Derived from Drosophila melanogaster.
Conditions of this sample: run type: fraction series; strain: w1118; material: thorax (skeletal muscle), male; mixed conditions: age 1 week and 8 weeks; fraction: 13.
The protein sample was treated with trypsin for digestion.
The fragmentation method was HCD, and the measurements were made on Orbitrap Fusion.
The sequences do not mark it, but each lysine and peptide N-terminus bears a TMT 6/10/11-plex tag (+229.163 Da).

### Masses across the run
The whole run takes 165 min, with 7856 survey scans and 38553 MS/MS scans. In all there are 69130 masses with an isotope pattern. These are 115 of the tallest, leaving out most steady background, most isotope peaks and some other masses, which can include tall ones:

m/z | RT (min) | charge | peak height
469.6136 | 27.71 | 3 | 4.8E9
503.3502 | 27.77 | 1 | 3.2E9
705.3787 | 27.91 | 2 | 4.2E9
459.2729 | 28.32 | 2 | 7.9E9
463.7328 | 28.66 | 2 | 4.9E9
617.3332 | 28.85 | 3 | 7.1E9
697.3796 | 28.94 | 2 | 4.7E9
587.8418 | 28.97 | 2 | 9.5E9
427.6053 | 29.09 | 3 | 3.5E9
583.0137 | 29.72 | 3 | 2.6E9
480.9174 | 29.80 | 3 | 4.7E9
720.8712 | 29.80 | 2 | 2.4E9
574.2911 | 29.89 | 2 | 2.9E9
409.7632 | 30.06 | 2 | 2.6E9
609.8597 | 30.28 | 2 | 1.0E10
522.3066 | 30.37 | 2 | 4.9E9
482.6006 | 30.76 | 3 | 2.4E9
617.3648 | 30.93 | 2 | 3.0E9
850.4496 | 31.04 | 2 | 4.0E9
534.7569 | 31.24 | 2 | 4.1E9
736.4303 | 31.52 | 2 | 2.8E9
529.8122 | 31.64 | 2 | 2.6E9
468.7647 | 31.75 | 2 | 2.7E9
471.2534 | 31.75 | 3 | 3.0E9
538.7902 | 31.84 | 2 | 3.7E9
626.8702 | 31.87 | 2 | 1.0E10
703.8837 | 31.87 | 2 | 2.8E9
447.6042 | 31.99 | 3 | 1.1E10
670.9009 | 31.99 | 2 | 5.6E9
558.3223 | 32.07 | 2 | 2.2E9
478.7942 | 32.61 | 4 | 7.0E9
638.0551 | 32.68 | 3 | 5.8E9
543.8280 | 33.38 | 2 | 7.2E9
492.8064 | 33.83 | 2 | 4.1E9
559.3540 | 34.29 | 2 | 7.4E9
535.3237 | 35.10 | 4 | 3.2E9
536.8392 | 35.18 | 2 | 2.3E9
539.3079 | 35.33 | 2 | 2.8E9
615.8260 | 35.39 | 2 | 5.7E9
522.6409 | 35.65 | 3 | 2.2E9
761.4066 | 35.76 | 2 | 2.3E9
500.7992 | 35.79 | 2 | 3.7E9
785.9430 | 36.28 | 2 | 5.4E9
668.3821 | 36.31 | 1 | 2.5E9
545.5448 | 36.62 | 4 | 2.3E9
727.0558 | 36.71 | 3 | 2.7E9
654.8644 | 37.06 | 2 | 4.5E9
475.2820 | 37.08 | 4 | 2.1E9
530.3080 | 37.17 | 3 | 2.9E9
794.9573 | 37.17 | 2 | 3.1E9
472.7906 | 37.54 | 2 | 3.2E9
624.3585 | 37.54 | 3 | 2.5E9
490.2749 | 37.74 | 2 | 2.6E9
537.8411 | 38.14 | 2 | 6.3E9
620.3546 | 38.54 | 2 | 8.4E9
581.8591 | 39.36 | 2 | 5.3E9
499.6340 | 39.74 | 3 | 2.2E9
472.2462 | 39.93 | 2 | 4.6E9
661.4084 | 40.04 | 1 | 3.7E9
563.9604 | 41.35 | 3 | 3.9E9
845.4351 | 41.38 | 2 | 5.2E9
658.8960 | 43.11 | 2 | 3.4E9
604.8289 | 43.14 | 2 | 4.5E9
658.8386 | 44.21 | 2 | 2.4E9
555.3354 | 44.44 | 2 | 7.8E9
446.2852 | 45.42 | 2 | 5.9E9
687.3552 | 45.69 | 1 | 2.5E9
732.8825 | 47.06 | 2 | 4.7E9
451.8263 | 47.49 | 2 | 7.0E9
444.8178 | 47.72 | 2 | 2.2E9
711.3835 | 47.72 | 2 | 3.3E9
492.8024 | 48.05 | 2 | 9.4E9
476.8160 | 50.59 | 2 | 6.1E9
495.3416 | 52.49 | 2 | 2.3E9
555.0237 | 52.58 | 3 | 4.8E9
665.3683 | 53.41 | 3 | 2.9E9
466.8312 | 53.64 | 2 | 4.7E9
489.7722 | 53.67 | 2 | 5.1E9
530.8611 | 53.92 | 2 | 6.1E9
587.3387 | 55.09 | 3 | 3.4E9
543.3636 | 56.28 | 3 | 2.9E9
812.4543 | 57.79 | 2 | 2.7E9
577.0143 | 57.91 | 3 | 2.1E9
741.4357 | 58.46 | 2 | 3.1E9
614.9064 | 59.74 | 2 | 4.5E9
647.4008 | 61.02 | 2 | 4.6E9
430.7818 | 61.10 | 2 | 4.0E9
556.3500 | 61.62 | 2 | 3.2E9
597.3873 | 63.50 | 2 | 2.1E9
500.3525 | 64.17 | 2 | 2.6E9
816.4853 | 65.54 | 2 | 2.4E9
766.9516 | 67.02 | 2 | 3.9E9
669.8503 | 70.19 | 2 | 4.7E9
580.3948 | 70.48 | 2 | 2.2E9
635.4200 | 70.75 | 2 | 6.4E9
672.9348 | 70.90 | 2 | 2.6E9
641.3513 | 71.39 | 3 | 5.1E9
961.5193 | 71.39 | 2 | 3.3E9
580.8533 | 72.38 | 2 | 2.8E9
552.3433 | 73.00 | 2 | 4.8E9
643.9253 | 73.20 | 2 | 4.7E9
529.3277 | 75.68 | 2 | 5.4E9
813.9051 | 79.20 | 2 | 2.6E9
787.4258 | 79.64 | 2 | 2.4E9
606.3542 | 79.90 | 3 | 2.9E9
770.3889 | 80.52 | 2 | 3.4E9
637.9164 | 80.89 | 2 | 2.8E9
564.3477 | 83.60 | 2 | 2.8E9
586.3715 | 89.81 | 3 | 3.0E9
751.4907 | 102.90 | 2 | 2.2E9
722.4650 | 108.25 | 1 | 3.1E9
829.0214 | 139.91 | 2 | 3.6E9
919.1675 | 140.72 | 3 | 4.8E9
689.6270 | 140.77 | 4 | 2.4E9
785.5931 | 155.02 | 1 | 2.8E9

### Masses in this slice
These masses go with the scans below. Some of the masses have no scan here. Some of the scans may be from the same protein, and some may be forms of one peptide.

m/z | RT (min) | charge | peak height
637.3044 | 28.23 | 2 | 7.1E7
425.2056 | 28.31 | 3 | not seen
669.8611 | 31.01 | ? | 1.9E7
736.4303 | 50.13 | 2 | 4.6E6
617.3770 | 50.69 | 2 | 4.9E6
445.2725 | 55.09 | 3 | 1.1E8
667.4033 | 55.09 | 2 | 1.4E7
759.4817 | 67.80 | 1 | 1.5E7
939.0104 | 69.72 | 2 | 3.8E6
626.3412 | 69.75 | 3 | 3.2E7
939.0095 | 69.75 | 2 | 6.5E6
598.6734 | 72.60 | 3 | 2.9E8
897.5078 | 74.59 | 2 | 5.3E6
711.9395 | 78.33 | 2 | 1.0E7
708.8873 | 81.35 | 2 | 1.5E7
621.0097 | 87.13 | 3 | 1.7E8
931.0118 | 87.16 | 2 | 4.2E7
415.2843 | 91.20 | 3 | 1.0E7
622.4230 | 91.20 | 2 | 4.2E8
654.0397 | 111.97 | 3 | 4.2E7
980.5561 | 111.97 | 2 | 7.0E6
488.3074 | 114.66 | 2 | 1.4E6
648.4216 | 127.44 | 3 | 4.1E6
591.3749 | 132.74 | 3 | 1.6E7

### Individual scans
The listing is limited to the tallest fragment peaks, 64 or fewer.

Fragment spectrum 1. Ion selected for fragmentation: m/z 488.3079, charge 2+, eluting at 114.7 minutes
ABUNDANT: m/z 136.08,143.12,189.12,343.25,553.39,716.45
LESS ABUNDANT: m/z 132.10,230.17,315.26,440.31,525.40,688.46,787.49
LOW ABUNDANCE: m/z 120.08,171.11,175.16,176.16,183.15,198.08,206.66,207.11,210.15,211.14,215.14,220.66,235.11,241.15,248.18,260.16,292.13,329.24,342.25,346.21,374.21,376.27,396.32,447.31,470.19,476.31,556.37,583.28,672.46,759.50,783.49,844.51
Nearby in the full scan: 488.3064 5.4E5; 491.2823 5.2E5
Assignment: LPLYAGI, probability 99%
Protein: Alpha-(1,6)-fucosyltransferase (FucT6, Q9VYV5)
Matched peaks: 132.10 (y1) | 189.12 (y2) | 260.16 (y3) | 343.25 (b1) | 440.31 (b2) | 553.39 (b3) | 716.45 (b4) | 787.49 (b5) | 844.51 (b6) | 171.11 (y2-H2O) | 315.26 (a1) | 525.40 (a3) | 688.46 (a4) | 759.50 (a5) | 183.15 (int. PL-CO) | 207.11 (int. YA-CO) | 211.14 (int. PL) | 235.11 (int. YA) | 292.13 (int. YAG) | 374.21 (int. PLY) | 136.08 (imm Y) | 230.17 (tag ion)

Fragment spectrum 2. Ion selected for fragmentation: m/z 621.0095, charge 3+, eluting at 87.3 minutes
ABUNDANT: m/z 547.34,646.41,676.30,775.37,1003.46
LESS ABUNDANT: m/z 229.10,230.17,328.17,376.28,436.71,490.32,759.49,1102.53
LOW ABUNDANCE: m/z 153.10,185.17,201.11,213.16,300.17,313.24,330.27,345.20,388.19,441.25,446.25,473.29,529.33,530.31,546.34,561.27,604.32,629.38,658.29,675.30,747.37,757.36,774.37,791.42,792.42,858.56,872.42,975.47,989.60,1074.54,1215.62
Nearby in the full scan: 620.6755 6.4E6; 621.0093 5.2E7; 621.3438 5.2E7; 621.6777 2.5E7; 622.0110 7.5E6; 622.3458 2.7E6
Assignment: DTDDVPMVLVGNK, probability 99%
Protein: Ras-related protein Rap1 (Rap1, P08645)
Matched peaks: 376.28 (y1) | 490.32 (y2) | 547.34 (y3) | 646.41 (y4) | 759.49 (y5) | 858.56 (y6) | 989.60 (y7) | 345.20 (b1) | 446.25 (b2) | 561.27 (b3) | 676.30 (b4) | 775.37 (b5) | 872.42 (b6) | 1003.46 (b7) | 1102.53 (b8) | 1215.62 (b9) | 473.29 (y2-NH3) | 529.33 (y3-H2O) | 530.31 (y3-NH3) | 629.38 (y4-NH3) | 658.29 (b4-H2O) | 757.36 (b5-H2O) | 747.37 (a5) | 975.47 (a7) | 1074.54 (a8) | 185.17 (int. VL-CO) | 201.11 (int. PM-CO) | 213.16 (int. VL) | 229.10 (int. PM) | 328.17 (int. VPM) | 441.25 (int. PMVL) | 230.17 (tag ion)

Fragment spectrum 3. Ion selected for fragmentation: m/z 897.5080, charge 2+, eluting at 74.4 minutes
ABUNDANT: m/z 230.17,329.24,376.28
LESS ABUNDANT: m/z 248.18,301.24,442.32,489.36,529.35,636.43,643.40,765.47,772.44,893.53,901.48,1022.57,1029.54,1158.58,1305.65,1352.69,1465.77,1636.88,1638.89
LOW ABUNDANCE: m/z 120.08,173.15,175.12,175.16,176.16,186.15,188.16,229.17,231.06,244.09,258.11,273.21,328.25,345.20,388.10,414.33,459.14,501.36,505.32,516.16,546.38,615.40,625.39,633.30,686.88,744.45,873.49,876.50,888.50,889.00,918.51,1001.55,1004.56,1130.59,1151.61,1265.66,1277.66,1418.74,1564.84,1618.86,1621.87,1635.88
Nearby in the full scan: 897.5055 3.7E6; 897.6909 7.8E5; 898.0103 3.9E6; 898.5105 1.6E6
Assignment: VLSNEEQEFIK, probability 99%
Protein: NADH dehydrogenase [ubiquinone] 1 beta subcomplex subunit 4 (ND-B15, Q6IDF5)
Matched peaks: 376.28 (y1) | 489.36 (y2) | 636.43 (y3) | 765.47 (y4) | 893.53 (y5) | 1022.57 (y6) | 1151.61 (y7) | 1265.66 (y8) | 1352.69 (y9) | 1465.77 (y10) | 329.24 (b1) | 442.32 (b2) | 529.35 (b3) | 643.40 (b4) | 772.44 (b5) | 901.48 (b6) | 1029.54 (b7) | 1158.58 (b8) | 1305.65 (b9) | 1418.74 (b10) | 876.50 (y5-NH3) | 1004.56 (y6-H2O) | 625.39 (b4-H2O) | 301.24 (a1) | 414.33 (a2) | 501.36 (a3) | 615.40 (a4) | 744.45 (a5) | 873.49 (a6) | 1001.55 (a7) | 1130.59 (a8) | 1277.66 (a9) | 888.50 (precursor-H2O²⁺) | 889.00 (precursor-NH3²⁺) | 244.09 (int. NE) | 258.11 (int. EQ) | 120.08 (imm F) | 230.17 (tag ion)

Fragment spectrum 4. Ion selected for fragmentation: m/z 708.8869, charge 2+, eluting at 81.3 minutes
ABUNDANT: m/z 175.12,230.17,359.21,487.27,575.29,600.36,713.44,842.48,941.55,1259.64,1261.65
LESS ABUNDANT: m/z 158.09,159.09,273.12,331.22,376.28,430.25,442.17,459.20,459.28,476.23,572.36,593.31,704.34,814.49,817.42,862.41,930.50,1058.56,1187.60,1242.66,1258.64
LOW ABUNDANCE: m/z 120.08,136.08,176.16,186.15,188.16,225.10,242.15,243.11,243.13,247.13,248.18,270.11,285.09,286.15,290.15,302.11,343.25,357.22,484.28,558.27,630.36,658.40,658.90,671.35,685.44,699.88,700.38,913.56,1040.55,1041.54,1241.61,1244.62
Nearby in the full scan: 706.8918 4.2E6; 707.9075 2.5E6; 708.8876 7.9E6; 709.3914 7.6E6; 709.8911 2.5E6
Assignment: EQILEVWDR, probability 99%
Protein: Uncharacterized protein, isoform D (Dmel\CG2698, A0A0B4K6B9)
Matched peaks: 175.12 (y1) | 290.15 (y2) | 476.23 (y3) | 575.29 (y4) | 704.34 (y5) | 817.42 (y6) | 930.50 (y7) | 1058.56 (y8) | 359.21 (b1) | 487.27 (b2) | 600.36 (b3) | 713.44 (b4) | 842.48 (b5) | 941.55 (b6) | 1242.66 (b8) | 158.09 (y1-NH3) | 273.12 (y2-NH3) | 459.20 (y3-NH3) | 558.27 (y4-NH3) | 1040.55 (y8-H2O) | 1041.54 (y8-NH3) | 331.22 (a1) | 459.28 (a2) | 572.36 (a3) | 685.44 (a4) | 814.49 (a5) | 913.56 (a6) | 699.88 (precursor-H2O²⁺) | 700.38 (precursor-NH3²⁺) | 242.15 (int. QI) | 243.13 (int. LE) | 286.15 (int. VW) | 302.11 (int. WD) | 484.28 (int. QILE) | 159.09 (imm W) | 230.17 (tag ion)

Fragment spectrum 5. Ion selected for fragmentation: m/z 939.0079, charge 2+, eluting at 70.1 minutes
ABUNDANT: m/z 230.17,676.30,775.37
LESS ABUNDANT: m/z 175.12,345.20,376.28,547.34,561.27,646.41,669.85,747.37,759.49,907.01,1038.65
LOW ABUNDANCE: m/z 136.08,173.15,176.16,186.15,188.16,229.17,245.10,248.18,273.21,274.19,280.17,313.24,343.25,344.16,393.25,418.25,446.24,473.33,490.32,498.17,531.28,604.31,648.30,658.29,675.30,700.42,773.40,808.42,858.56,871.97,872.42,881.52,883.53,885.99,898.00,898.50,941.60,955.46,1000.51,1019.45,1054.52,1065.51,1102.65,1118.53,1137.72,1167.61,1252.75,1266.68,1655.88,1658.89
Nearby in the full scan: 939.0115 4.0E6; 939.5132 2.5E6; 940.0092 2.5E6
Relative to scan 2, the neutral mass is about 15.99 Da heavier. Shared peaks include that scan's b5, b6, y1, y2, y3, y4, y5 and y6. Shifted by that mass: scan 2's b7 to 1019.45, b8 to 1118.53.
Assignment: DTDDVPM(+15.99)VLVGNK, probability 99%
Protein: Ras-related protein Rap1 (Rap1, P08645)
Matched peaks: 376.28 (y1) | 490.32 (y2) | 547.34 (y3) | 646.41 (y4) | 759.49 (y5) | 858.56 (y6) | 1102.65 (y8) | 345.20 (b1) | 446.24 (b2) | 561.27 (b3) | 676.30 (b4) | 775.37 (b5) | 872.42 (b6) | 1019.45 (b7) | 1118.53 (b8) | 941.60 (y7-CH4SO) | 1038.65 (y8-CH4SO) | 1137.72 (y9-CH4SO) | 1252.75 (y10-CH4SO) | 658.29 (b4-H2O) | 955.46 (b7-CH4SO) | 1054.52 (b8-CH4SO) | 1167.61 (b9-CH4SO) | 1266.68 (b10-CH4SO) | 418.25 (a2) | 648.30 (a4) | 747.37 (a5) | 907.01 (precursor-CH4SO²⁺) | 245.10 (int. PM(+15.99)) | 344.16 (int. VPM(+15.99)) | 230.17 (tag ion)

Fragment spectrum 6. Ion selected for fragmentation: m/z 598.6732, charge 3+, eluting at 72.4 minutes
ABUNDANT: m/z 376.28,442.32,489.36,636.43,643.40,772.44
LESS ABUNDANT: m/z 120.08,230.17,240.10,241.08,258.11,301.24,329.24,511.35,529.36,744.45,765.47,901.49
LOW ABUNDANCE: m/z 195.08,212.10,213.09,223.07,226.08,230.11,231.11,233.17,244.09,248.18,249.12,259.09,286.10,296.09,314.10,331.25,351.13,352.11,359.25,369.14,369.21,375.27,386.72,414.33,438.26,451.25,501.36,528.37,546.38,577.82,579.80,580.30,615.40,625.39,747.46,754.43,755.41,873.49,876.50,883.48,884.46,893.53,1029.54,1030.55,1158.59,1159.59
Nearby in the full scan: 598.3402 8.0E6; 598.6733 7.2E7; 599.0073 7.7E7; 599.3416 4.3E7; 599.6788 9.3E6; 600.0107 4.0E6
The same neutral mass as scan 3, in a different charge state, but 2 min earlier. Recurring here: that scan's b6, b7, b8, y1, y2, y3, y4 and y5.
Assignment: VLSNEEQEFIK, probability 99%
Protein: NADH dehydrogenase [ubiquinone] 1 beta subcomplex subunit 4 (ND-B15, Q6IDF5)
Matched peaks: 376.28 (y1) | 489.36 (y2) | 636.43 (y3) | 765.47 (y4) | 893.53 (y5) | 329.24 (b1) | 442.32 (b2) | 529.36 (b3) | 643.40 (b4) | 772.44 (b5) | 901.49 (b6) | 1029.54 (b7) | 1158.59 (b8) | 359.25 (y1-NH3) | 747.46 (y4-H2O) | 876.50 (y5-NH3) | 438.26 (y5-H2O²⁺) | 511.35 (b3-H2O) | 625.39 (b4-H2O) | 754.43 (b5-H2O) | 755.41 (b5-NH3) | 883.48 (b6-H2O) | 884.46 (b6-NH3) | 301.24 (a1) | 414.33 (a2) | 501.36 (a3) | 615.40 (a4) | 744.45 (a5) | 873.49 (a6) | 226.08 (int. NE-H2O) | 230.11 (int. EQ-CO) | 240.10 (int. EQ-H2O) | 241.08 (int. EE-H2O) | 244.09 (int. NE) | 258.11 (int. EQ) | 259.09 (int. EE) | 120.08 (imm F) | 230.17 (tag ion) | 1030.55 (b7+i) | 1159.59 (b8+i)

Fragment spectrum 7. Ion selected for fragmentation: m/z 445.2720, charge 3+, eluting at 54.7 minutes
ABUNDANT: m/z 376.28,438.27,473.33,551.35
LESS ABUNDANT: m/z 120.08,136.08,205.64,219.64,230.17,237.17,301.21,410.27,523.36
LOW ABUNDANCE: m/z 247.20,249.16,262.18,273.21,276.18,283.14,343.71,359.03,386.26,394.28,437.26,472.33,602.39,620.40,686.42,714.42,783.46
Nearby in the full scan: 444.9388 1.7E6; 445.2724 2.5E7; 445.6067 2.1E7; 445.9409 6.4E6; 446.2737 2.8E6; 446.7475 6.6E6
Assignment: AHLYFPK, probability 99%
Protein: E2 ubiquitin-conjugating enzyme (BcDNA:RE63412, Q8SYG3)
Matched peaks: 376.28 (y1) | 473.33 (y2) | 237.17 (y2²⁺) | 620.40 (y3) | 783.46 (y4) | 301.21 (b1) | 438.27 (b2) | 219.64 (b2²⁺) | 551.35 (b3) | 276.18 (b3²⁺) | 714.42 (b4) | 602.39 (y3-H2O) | 273.21 (a1) | 410.27 (a2) | 523.36 (a3) | 686.42 (a4) | 120.08 (imm F) | 136.08 (imm Y) | 230.17 (tag ion)

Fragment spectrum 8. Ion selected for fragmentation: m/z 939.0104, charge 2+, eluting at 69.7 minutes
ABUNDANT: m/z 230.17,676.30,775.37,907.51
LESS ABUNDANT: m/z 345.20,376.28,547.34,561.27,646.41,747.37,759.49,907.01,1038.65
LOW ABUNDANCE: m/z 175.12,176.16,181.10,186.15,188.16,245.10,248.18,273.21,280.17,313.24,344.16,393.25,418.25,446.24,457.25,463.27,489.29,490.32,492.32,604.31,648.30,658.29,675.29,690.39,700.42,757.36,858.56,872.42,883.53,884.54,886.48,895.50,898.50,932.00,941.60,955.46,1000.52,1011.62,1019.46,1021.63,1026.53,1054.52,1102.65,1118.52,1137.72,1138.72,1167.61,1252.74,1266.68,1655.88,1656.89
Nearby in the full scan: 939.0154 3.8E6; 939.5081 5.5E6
Same precursor as scan 5 and at about the same time. Shared peaks include that scan's b8, y1, y2, y3, y4, y5, y6 and y8.
Assignment: DTDDVPM(+15.99)VLVGNK, probability 99%
Protein: Ras-related protein Rap1 (Rap1, P08645)
Matched peaks: 376.28 (y1) | 490.32 (y2) | 547.34 (y3) | 646.41 (y4) | 759.49 (y5) | 858.56 (y6) | 1102.65 (y8) | 345.20 (b1) | 446.24 (b2) | 561.27 (b3) | 676.30 (b4) | 775.37 (b5) | 872.42 (b6) | 1019.46 (b7) | 1118.52 (b8) | 941.60 (y7-CH4SO) | 1038.65 (y8-CH4SO) | 1137.72 (y9-CH4SO) | 1252.74 (y10-CH4SO) | 658.29 (b4-H2O) | 757.36 (b5-H2O) | 955.46 (b7-CH4SO) | 1054.52 (b8-CH4SO) | 1167.61 (b9-CH4SO) | 1266.68 (b10-CH4SO) | 418.25 (a2) | 648.30 (a4) | 747.37 (a5) | 907.01 (precursor-CH4SO²⁺) | 245.10 (int. PM(+15.99)) | 344.16 (int. VPM(+15.99)) | 457.25 (int. PM(+15.99)VL) | 230.17 (tag ion) | 907.51 (precursor-CH4SO²⁺+i) | 1138.72 (y9-CH4SO+i)

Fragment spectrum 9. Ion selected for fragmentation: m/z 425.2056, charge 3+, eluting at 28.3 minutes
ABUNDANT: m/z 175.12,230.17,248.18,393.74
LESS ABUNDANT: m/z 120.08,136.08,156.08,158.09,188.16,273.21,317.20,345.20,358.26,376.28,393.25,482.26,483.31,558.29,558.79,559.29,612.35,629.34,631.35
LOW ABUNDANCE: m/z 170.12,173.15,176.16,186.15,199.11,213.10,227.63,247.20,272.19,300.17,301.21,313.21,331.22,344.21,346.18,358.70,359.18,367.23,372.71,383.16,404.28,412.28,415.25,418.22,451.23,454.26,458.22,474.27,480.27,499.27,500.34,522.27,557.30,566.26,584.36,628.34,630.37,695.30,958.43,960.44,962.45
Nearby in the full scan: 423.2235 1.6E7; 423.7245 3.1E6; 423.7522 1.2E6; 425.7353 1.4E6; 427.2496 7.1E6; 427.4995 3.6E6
Assignment: DHPEDFER, probability 99%
Protein: IP11337p (CG5321, Q4V6I6)
Matched peaks: 175.12 (y1) | 451.23 (y3) | 566.26 (y4) | 695.30 (y5) | 345.20 (b1) | 482.26 (b2) | 158.09 (y1-NH3) | 317.20 (a1) | 454.26 (a2) | 120.08 (imm F) | 230.17 (tag ion)

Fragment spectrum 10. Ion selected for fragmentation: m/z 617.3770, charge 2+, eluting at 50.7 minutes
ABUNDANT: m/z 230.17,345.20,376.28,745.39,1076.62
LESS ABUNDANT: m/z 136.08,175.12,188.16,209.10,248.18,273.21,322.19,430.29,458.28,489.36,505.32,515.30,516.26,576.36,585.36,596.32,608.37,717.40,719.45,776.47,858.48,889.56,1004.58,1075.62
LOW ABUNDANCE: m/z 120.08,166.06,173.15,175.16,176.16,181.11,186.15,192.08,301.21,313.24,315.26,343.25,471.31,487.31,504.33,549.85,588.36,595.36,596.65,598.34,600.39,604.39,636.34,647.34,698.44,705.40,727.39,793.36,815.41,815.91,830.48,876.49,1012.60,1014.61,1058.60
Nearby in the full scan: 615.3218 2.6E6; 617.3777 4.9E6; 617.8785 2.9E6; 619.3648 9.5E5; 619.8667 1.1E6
Assignment: DLGTELK, probability 65%
Protein: FI02871p (CG9686-RA, B3DML7), if the peptide is right
Matched peaks: 376.28 (y1) | 489.36 (y2) | 719.45 (y4) | 776.47 (y5) | 889.56 (y6) | 345.20 (b1) | 458.28 (b2) | 515.30 (b3) | 745.39 (b5) | 858.48 (b6) | 600.39 (y3-H2O) | 598.34 (b4-H2O) | 727.39 (b5-H2O) | 430.29 (a2) | 487.31 (a3) | 717.40 (a5) | 830.48 (a6) | 608.37 (precursor-H2O²⁺) | 230.17 (tag ion)

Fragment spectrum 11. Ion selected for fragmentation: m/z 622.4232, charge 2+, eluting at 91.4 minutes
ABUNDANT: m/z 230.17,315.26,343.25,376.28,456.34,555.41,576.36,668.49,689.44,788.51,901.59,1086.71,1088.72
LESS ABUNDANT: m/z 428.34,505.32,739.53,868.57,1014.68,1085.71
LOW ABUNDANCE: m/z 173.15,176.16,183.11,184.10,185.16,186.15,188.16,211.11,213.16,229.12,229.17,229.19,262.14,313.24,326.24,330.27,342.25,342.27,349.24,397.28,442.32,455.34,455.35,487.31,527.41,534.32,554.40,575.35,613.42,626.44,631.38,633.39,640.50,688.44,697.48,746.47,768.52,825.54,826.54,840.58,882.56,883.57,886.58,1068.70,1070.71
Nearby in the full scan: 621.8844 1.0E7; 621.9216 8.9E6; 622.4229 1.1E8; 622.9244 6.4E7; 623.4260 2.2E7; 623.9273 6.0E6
Assignment: LLVLAEK, probability 75%
Matched peaks: 376.28 (y1) | 505.32 (y2) | 576.36 (y3) | 689.44 (y4) | 788.51 (y5) | 901.59 (y6) | 343.25 (b1) | 456.34 (b2) | 555.41 (b3) | 668.49 (b4) | 739.53 (b5) | 868.57 (b6) | 487.31 (y2-H2O) | 315.26 (a1) | 428.34 (a2) | 527.41 (a3) | 640.50 (a4) | 840.58 (a6) | 613.42 (precursor-H2O²⁺) | 185.16 (int. LV-CO) | 213.16 (int. LV) | 326.24 (int. LVL) | 397.28 (int. LVLA) | 230.17 (tag ion)

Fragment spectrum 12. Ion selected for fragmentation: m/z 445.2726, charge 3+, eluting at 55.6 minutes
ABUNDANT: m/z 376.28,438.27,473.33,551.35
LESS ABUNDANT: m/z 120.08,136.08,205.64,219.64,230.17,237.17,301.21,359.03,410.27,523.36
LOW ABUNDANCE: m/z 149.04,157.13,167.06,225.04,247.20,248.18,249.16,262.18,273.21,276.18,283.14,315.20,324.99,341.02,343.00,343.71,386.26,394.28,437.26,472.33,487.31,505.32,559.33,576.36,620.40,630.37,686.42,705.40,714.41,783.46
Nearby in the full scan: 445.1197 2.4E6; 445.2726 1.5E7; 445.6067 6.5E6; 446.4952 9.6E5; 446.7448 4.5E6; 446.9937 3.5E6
The same precursor as scan 7. Recurring here: that scan's b3, b3²⁺, b4, y1, y2, y2²⁺, y3 and y4.
Assignment: AHLYFPK, probability 99%
Protein: E2 ubiquitin-conjugating enzyme (BcDNA:RE63412, Q8SYG3)
Matched peaks: 376.28 (y1) | 473.33 (y2) | 237.17 (y2²⁺) | 620.40 (y3) | 783.46 (y4) | 301.21 (b1) | 438.27 (b2) | 219.64 (b2²⁺) | 551.35 (b3) | 276.18 (b3²⁺) | 714.41 (b4) | 273.21 (a1) | 410.27 (a2) | 523.36 (a3) | 686.42 (a4) | 120.08 (imm F) | 136.08 (imm Y) | 230.17 (tag ion)

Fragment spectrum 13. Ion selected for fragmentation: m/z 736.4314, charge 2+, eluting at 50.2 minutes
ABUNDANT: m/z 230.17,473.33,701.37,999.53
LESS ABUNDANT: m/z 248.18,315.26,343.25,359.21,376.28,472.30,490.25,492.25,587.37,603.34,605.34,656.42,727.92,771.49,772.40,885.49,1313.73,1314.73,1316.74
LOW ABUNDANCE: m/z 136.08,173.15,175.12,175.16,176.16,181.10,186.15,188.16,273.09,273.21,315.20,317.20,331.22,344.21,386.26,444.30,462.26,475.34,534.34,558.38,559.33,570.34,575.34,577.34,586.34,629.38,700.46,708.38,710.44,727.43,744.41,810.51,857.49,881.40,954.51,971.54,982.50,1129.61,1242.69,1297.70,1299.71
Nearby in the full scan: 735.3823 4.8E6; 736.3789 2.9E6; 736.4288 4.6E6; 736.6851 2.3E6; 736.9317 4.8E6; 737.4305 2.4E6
Assignment: LENDALNPK, probability 99%
Protein: Alpha-(1,6)-fucosyltransferase (FucT6, Q9VYV5)
Matched peaks: 376.28 (y1) | 473.33 (y2) | 587.37 (y3) | 700.46 (y4) | 771.49 (y5) | 1129.61 (y8) | 343.25 (b1) | 472.30 (b2) | 586.34 (b3) | 701.37 (b4) | 772.40 (b5) | 885.49 (b6) | 999.53 (b7) | 570.34 (y3-NH3) | 982.50 (b7-NH3) | 315.26 (a1) | 444.30 (a2) | 744.41 (a5) | 857.49 (a6) | 971.54 (a7) | 727.43 (precursor-H2O²⁺) | 727.92 (precursor-NH3²⁺) | 230.17 (tag ion)

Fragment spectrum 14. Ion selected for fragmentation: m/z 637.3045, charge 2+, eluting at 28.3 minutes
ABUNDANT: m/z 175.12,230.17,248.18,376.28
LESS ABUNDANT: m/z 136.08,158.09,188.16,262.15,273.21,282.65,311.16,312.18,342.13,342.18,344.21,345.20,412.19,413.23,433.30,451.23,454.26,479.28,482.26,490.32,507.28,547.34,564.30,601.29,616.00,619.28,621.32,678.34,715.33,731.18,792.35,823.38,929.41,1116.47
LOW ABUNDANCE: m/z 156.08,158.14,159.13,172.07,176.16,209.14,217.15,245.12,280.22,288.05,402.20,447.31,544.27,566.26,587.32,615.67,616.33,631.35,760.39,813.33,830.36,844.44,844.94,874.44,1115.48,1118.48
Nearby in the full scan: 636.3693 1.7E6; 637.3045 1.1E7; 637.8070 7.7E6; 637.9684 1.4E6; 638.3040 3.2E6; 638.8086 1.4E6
The same neutral mass as scan 9, in a different charge state and at about the same time. Recurring here: scan 9's b1, b2, y1, y3 and y4.
Assignment: DHPEDFER, probability 95%
Protein: IP11337p (CG5321, Q4V6I6)
Matched peaks: 175.12 (y1) | 451.23 (y3) | 566.26 (y4) | 792.35 (y6) | 929.41 (y7) | 345.20 (b1) | 482.26 (b2) | 823.38 (b5) | 412.19 (b5²⁺) | 158.09 (y1-NH3) | 454.26 (a2) | 342.13 (int. PED) | 230.17 (tag ion)

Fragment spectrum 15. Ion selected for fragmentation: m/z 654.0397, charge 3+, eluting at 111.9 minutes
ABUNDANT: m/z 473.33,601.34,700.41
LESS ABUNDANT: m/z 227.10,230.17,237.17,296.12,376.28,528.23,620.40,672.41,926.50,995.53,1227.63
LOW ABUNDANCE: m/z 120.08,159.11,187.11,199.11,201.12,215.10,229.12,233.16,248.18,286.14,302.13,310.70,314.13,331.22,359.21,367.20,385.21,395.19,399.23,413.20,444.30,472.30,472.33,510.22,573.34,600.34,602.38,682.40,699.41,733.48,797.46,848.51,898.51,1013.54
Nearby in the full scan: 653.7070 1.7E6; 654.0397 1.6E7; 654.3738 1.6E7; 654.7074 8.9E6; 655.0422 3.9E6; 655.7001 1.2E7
Assignment: ELEVPESVDIFPK, probability 99%
Protein: Protein unc-13 homolog 4B (stac, Q9VBY8)
Matched peaks: 376.28 (y1) | 473.33 (y2) | 237.17 (y2²⁺) | 620.40 (y3) | 310.70 (y3²⁺) | 733.48 (y4) | 848.51 (y5) | 359.21 (b1) | 472.30 (b2) | 601.34 (b3) | 700.41 (b4) | 797.46 (b5) | 926.50 (b6) | 1013.54 (b7) | 1227.63 (b9) | 602.38 (y3-H2O) | 682.40 (b4-H2O) | 995.53 (b7-H2O) | 331.22 (a1) | 444.30 (a2) | 573.34 (a3) | 672.41 (a4) | 898.51 (a6) | 159.11 (int. SV-CO) | 187.11 (int. SV) | 199.11 (int. PE-CO) | 201.12 (int. EV-CO) | 215.10 (int. VD) | 227.10 (int. PE) | 229.12 (int. EV) | 296.12 (int. PES-H2O) | 302.13 (int. SVD) | 314.13 (int. PES) | 413.20 (int. VPES) | 528.23 (int. PESVD) | 120.08 (imm F) | 230.17 (tag ion)

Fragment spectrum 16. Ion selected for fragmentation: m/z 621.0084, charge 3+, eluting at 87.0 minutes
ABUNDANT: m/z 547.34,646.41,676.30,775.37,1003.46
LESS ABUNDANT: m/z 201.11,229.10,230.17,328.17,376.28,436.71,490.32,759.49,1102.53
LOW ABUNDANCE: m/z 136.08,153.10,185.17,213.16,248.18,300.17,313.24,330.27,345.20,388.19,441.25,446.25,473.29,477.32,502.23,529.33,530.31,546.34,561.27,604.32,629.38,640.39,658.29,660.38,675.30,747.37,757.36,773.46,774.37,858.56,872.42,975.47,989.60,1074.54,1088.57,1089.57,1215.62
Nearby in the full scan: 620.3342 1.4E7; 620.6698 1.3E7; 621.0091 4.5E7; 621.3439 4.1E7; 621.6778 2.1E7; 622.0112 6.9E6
The same precursor as scan 2 and at about the same time. The peaks in common include scan 2's b9, y1, y2, y3, y4, y5, y6 and y7.
Assignment: DTDDVPMVLVGNK, probability 99%
Protein: Ras-related protein Rap1 (Rap1, P08645)
Matched peaks: 376.28 (y1) | 490.32 (y2) | 547.34 (y3) | 646.41 (y4) | 759.49 (y5) | 858.56 (y6) | 989.60 (y7) | 345.20 (b1) | 446.25 (b2) | 561.27 (b3) | 676.30 (b4) | 775.37 (b5) | 872.42 (b6) | 1003.46 (b7) | 1102.53 (b8) | 1215.62 (b9) | 473.29 (y2-NH3) | 529.33 (y3-H2O) | 530.31 (y3-NH3) | 629.38 (y4-NH3) | 658.29 (b4-H2O) | 757.36 (b5-H2O) | 747.37 (a5) | 975.47 (a7) | 1074.54 (a8) | 185.17 (int. VL-CO) | 201.11 (int. PM-CO) | 213.16 (int. VL) | 229.10 (int. PM) | 328.17 (int. VPM) | 441.25 (int. PMVL) | 230.17 (tag ion)
Further peaks fit a co-eluting peptide: SLTEIEADMYTK (3+), giving 477.32 (y2) | 640.39 (y3) | 660.38 (b4) | 773.46 (b5) | 1088.57 (b8)

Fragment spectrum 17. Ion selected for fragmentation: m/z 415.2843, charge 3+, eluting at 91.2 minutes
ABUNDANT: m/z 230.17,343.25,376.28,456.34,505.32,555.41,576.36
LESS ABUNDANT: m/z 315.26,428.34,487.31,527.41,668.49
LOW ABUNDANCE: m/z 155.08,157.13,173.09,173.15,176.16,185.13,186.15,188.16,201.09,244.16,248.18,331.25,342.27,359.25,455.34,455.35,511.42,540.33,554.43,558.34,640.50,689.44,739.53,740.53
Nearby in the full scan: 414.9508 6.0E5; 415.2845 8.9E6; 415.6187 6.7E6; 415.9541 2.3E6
Assignment: LLVLAEK, probability 70%
Matched peaks: 376.28 (y1) | 505.32 (y2) | 576.36 (y3) | 689.44 (y4) | 343.25 (b1) | 456.34 (b2) | 555.41 (b3) | 668.49 (b4) | 739.53 (b5) | 359.25 (y1-NH3) | 487.31 (y2-H2O) | 244.16 (y2-H2O²⁺) | 558.34 (y3-H2O) | 315.26 (a1) | 428.34 (a2) | 527.41 (a3) | 640.50 (a4) | 157.13 (int. LA-CO) | 173.09 (int. AE-CO) | 185.13 (int. LA) | 201.09 (int. AE) | 230.17 (tag ion)

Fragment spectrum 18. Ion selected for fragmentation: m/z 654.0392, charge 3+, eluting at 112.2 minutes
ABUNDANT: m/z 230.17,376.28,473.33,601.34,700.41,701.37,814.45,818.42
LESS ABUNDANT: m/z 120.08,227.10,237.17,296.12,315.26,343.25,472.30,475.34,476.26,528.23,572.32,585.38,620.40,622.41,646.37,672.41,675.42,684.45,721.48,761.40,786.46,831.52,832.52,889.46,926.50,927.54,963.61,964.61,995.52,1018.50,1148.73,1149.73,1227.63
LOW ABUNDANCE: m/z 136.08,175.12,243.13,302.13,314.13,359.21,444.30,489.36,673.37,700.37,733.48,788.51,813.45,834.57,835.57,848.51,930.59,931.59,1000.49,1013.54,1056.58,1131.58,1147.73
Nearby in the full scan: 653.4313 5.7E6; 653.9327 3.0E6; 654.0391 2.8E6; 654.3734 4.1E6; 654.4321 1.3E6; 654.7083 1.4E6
Same precursor as scan 15 and at about the same time. The peaks in common include that scan's b7, b9, y1, y2, y2²⁺, y3, y4 and y5.
Assignment: ELEVPESVDIFPK, probability 99%
Protein: Protein unc-13 homolog 4B (stac, Q9VBY8)
Matched peaks: 376.28 (y1) | 473.33 (y2) | 237.17 (y2²⁺) | 620.40 (y3) | 733.48 (y4) | 848.51 (y5) | 359.21 (b1) | 472.30 (b2) | 601.34 (b3) | 700.41 (b4) | 926.50 (b6) | 1013.54 (b7) | 1227.63 (b9) | 995.52 (b7-H2O) | 444.30 (a2) | 672.41 (a4) | 296.12 (int. PES-H2O) | 302.13 (int. SVD) | 314.13 (int. PES) | 528.23 (int. PESVD) | 120.08 (imm F) | 230.17 (tag ion)
Further peaks fit a co-eluting peptide: IELVFVK (2+), giving 475.34 (y2) | 585.38 (b3) | 622.41 (y3) | 684.45 (b4) | 721.48 (y4) | 831.52 (b5) | 834.57 (y5) | 930.59 (b6) | 963.61 (y6)

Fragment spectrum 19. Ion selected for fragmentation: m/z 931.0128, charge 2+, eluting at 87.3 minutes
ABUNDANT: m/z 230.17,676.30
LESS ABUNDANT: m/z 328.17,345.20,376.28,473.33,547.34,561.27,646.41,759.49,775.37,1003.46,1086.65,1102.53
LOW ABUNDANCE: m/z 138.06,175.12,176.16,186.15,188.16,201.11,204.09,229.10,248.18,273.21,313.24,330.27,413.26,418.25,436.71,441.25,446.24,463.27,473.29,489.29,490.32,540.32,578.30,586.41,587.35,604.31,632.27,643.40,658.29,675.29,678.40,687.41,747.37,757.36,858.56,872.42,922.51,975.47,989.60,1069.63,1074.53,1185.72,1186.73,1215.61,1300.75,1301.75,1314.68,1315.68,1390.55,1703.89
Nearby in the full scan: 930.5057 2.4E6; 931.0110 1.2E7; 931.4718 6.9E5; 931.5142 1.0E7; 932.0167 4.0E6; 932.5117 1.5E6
The same neutral mass as scan 2, at another charge and at about the same time. The peaks in common include scan 2's b9, y1, y2, y3, y4, y5, y6 and y7.
Assignment: DTDDVPMVLVGNK, probability 99%
Protein: Ras-related protein Rap1 (Rap1, P08645)
Matched peaks: 376.28 (y1) | 490.32 (y2) | 547.34 (y3) | 646.41 (y4) | 759.49 (y5) | 858.56 (y6) | 989.60 (y7) | 1086.65 (y8) | 1185.72 (y9) | 1300.75 (y10) | 345.20 (b1) | 446.24 (b2) | 561.27 (b3) | 676.30 (b4) | 775.37 (b5) | 872.42 (b6) | 1003.46 (b7) | 1102.53 (b8) | 1215.61 (b9) | 1314.68 (b10) | 473.29 (y2-NH3) | 1069.63 (y8-NH3) | 658.29 (b4-H2O) | 757.36 (b5-H2O) | 418.25 (a2) | 747.37 (a5) | 975.47 (a7) | 1074.53 (a8) | 922.51 (precursor-NH3²⁺) | 201.11 (int. PM-CO) | 229.10 (int. PM) | 328.17 (int. VPM) | 441.25 (int. PMVL) | 540.32 (int. PMVLV) | 230.17 (tag ion) | 1186.73 (y9+i) | 1301.75 (y10+i) | 1315.68 (b10+i)

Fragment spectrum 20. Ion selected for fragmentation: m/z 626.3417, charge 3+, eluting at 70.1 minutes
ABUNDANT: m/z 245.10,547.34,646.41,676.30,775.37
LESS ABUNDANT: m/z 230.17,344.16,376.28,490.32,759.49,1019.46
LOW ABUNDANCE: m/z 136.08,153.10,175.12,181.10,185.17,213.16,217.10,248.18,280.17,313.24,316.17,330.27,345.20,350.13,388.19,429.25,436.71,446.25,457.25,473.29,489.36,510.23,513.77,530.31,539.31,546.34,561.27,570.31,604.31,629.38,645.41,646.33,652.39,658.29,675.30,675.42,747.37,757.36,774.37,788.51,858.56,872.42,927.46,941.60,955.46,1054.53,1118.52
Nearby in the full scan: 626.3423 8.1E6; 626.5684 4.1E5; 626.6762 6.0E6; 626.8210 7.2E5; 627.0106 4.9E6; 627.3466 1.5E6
Same neutral mass as scan 5, at another charge and at about the same time. The peaks in common include that scan's b7, b8, y1, y2, y3, y4, y5 and y6.
Assignment: DTDDVPM(+15.99)VLVGNK, probability 99%
Protein: Ras-related protein Rap1 (Rap1, P08645)
Matched peaks: 376.28 (y1) | 490.32 (y2) | 547.34 (y3) | 646.41 (y4) | 759.49 (y5) | 858.56 (y6) | 345.20 (b1) | 446.25 (b2) | 561.27 (b3) | 676.30 (b4) | 775.37 (b5) | 872.42 (b6) | 1019.46 (b7) | 1118.52 (b8) | 473.29 (y2-NH3) | 530.31 (y3-NH3) | 629.38 (y4-NH3) | 941.60 (y7-CH4SO) | 658.29 (b4-H2O) | 757.36 (b5-H2O) | 955.46 (b7-CH4SO) | 1054.53 (b8-CH4SO) | 747.37 (a5) | 185.17 (int. VL-CO) | 213.16 (int. VL) | 217.10 (int. PM(+15.99)-CO) | 245.10 (int. PM(+15.99)) | 344.16 (int. VPM(+15.99)) | 457.25 (int. PM(+15.99)VL) | 230.17 (tag ion)

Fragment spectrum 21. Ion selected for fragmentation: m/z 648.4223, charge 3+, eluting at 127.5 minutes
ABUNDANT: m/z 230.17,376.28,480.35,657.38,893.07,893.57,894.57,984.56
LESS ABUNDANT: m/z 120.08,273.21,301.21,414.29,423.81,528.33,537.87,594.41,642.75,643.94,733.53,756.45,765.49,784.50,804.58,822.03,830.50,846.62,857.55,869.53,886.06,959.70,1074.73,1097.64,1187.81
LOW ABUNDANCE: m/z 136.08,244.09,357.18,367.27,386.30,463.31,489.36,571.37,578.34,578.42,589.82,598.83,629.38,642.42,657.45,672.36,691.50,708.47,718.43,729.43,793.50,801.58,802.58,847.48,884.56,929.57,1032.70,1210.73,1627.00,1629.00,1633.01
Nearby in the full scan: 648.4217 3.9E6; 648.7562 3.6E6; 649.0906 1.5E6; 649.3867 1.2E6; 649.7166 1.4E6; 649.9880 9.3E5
Assignment: ALNEVLDILKK, probability 99%
Protein: Protein unc-13 homolog 4B (stac, Q9VBY8)
Matched peaks: 376.28 (y1) | 733.53 (y2) | 367.27 (y2²⁺) | 846.62 (y3) | 423.81 (y3²⁺) | 959.70 (y4) | 480.35 (y4²⁺) | 1074.73 (y5) | 537.87 (y5²⁺) | 1187.81 (y6) | 594.41 (y6²⁺) | 643.94 (y7²⁺) | 708.47 (y8²⁺) | 765.49 (y9²⁺) | 822.03 (y10²⁺) | 301.21 (b1) | 414.29 (b2) | 528.33 (b3) | 657.38 (b4) | 756.45 (b5) | 869.53 (b6) | 984.56 (b7) | 1097.64 (b8) | 1210.73 (b9) | 784.50 (b10²⁺) | 273.21 (a1) | 386.30 (a2) | 629.38 (a4) | 642.42 (precursor-H2O³⁺) | 642.75 (precursor-NH3³⁺) | 244.09 (int. NE) | 357.18 (int. LNE) | 230.17 (tag ion)

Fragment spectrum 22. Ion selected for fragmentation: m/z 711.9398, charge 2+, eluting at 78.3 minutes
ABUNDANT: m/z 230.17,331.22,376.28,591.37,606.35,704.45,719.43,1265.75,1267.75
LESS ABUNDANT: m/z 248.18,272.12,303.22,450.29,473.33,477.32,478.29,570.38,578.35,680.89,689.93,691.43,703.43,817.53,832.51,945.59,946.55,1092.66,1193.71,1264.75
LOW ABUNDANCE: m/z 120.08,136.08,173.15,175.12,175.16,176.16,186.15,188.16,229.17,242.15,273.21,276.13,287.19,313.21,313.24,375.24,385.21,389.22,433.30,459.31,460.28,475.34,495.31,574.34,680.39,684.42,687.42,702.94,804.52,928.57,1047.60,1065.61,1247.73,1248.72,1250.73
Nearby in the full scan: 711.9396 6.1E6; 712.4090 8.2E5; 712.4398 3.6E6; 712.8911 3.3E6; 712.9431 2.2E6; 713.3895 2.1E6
Assignment: TFQLLNTK, probability 99%
Protein: Uncharacterized protein, isoform D (Dmel\CG2698, A0A0B4K6B9)
Matched peaks: 376.28 (y1) | 477.32 (y2) | 591.37 (y3) | 704.45 (y4) | 817.53 (y5) | 945.59 (y6) | 1092.66 (y7) | 331.22 (b1) | 478.29 (b2) | 606.35 (b3) | 719.43 (b4) | 832.51 (b5) | 946.55 (b6) | 1047.60 (b7) | 459.31 (y2-H2O) | 574.34 (y3-NH3) | 687.42 (y4-NH3) | 928.57 (y6-NH3) | 460.28 (b2-H2O) | 303.22 (a1) | 450.29 (a2) | 578.35 (a3) | 691.43 (a4) | 804.52 (a5) | 702.94 (precursor-H2O²⁺) | 703.43 (precursor-NH3²⁺) | 242.15 (int. QL) | 276.13 (int. FQ) | 389.22 (int. FQL) | 120.08 (imm F) | 230.17 (tag ion)

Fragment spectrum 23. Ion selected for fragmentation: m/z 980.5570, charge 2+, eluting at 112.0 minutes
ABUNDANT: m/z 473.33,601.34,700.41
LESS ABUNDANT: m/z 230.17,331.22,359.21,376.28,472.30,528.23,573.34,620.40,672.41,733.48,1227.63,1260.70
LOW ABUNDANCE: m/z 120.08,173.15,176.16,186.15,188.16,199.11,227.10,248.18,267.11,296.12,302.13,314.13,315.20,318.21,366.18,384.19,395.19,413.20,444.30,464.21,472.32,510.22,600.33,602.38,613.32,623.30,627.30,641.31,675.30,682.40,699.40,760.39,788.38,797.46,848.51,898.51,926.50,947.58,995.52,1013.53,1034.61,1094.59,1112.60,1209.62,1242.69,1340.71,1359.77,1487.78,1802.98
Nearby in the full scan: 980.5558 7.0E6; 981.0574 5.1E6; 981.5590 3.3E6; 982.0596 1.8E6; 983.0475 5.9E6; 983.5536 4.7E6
The same neutral mass as scan 15, in a different charge state and at about the same time. Recurring here: that scan's b6, b7, b9, y1, y2, y3, y4 and y5.
Assignment: ELEVPESVDIFPK, probability 99%
Protein: Protein unc-13 homolog 4B (stac, Q9VBY8)
Matched peaks: 376.28 (y1) | 473.33 (y2) | 620.40 (y3) | 733.48 (y4) | 848.51 (y5) | 947.58 (y6) | 1034.61 (y7) | 1260.70 (y9) | 1359.77 (y10) | 359.21 (b1) | 472.30 (b2) | 601.34 (b3) | 700.41 (b4) | 797.46 (b5) | 926.50 (b6) | 1013.53 (b7) | 1112.60 (b8) | 1227.63 (b9) | 1340.71 (b10) | 1487.78 (b11) | 602.38 (y3-H2O) | 1242.69 (y9-H2O) | 682.40 (b4-H2O) | 995.52 (b7-H2O) | 1094.59 (b8-H2O) | 1209.62 (b9-H2O) | 331.22 (a1) | 444.30 (a2) | 573.34 (a3) | 672.41 (a4) | 898.51 (a6) | 199.11 (int. PE-CO) | 227.10 (int. PE) | 296.12 (int. PES-H2O) | 302.13 (int. SVD) | 314.13 (int. PES) | 413.20 (int. VPES) | 528.23 (int. PESVD) | 641.31 (int. PESVDI) | 120.08 (imm F) | 230.17 (tag ion)

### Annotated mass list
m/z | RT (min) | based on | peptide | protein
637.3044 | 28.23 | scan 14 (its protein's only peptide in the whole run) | DHPEDFER | IP11337p (Q4V6I6) (rests on one peptide)
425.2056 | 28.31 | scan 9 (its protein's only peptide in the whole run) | DHPEDFER | IP11337p (Q4V6I6) (rests on one peptide)
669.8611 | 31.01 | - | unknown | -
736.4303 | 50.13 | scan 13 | LENDALNPK | FucT6
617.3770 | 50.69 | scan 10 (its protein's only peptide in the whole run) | DLGTELK (uncertain) | FI02871p (B3DML7), if the peptide is right (rests on one peptide)
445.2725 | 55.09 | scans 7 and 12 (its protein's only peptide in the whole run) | AHLYFPK | E2 ubiquitin-conjugating enzyme (Q8SYG3) (rests on one peptide)
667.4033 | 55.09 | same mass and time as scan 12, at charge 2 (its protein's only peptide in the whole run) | AHLYFPK | E2 ubiquitin-conjugating enzyme (Q8SYG3) (rests on one peptide)
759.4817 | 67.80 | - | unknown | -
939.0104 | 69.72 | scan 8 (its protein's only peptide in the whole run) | DTDDVPM(+15.99)VLVGNK | Rap1 (rests on one peptide)
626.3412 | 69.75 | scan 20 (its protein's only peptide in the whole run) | DTDDVPM(+15.99)VLVGNK | Rap1 (rests on one peptide)
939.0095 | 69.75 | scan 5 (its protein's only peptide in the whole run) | DTDDVPM(+15.99)VLVGNK | Rap1 (rests on one peptide)
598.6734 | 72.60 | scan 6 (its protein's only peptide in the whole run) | VLSNEEQEFIK | ND-B15 (rests on one peptide)
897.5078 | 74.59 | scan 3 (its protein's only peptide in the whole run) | VLSNEEQEFIK | ND-B15 (rests on one peptide)
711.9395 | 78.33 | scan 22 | TFQLLNTK | Uncharacterized protein, isoform D (A0A0B4K6B9)
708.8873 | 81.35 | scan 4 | EQILEVWDR | Uncharacterized protein, isoform D (A0A0B4K6B9)
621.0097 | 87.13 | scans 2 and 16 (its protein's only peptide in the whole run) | DTDDVPMVLVGNK | Rap1 (rests on one peptide)
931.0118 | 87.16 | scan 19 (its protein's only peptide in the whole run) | DTDDVPMVLVGNK | Rap1 (rests on one peptide)
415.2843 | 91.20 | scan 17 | LLVLAEK (uncertain) | -
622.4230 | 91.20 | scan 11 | LLVLAEK (uncertain) | -
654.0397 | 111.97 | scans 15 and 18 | ELEVPESVDIFPK | stac
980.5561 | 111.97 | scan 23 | ELEVPESVDIFPK | stac
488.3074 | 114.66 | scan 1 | LPLYAGI | FucT6
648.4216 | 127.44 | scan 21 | ALNEVLDILKK | stac
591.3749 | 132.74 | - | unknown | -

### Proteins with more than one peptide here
- Scans 1 and 13: 2 peptides of Alpha-(1,6)-fucosyltransferase (FucT6, Q9VYV5). These scans cover residues 97-105 and 613-619 of its 619 residues.
- Scans 4 and 22: 2 peptides of Uncharacterized protein, isoform D (Dmel\CG2698, A0A0B4K6B9). These scans cover residues 514-522 and 859-866 of its 869 residues.
- Scans 15, 18, 21 and 23: 2 peptides of Protein unc-13 homolog 4B (stac, Q9VBY8). These scans cover residues 473-483 and 486-498 of its 1153 residues.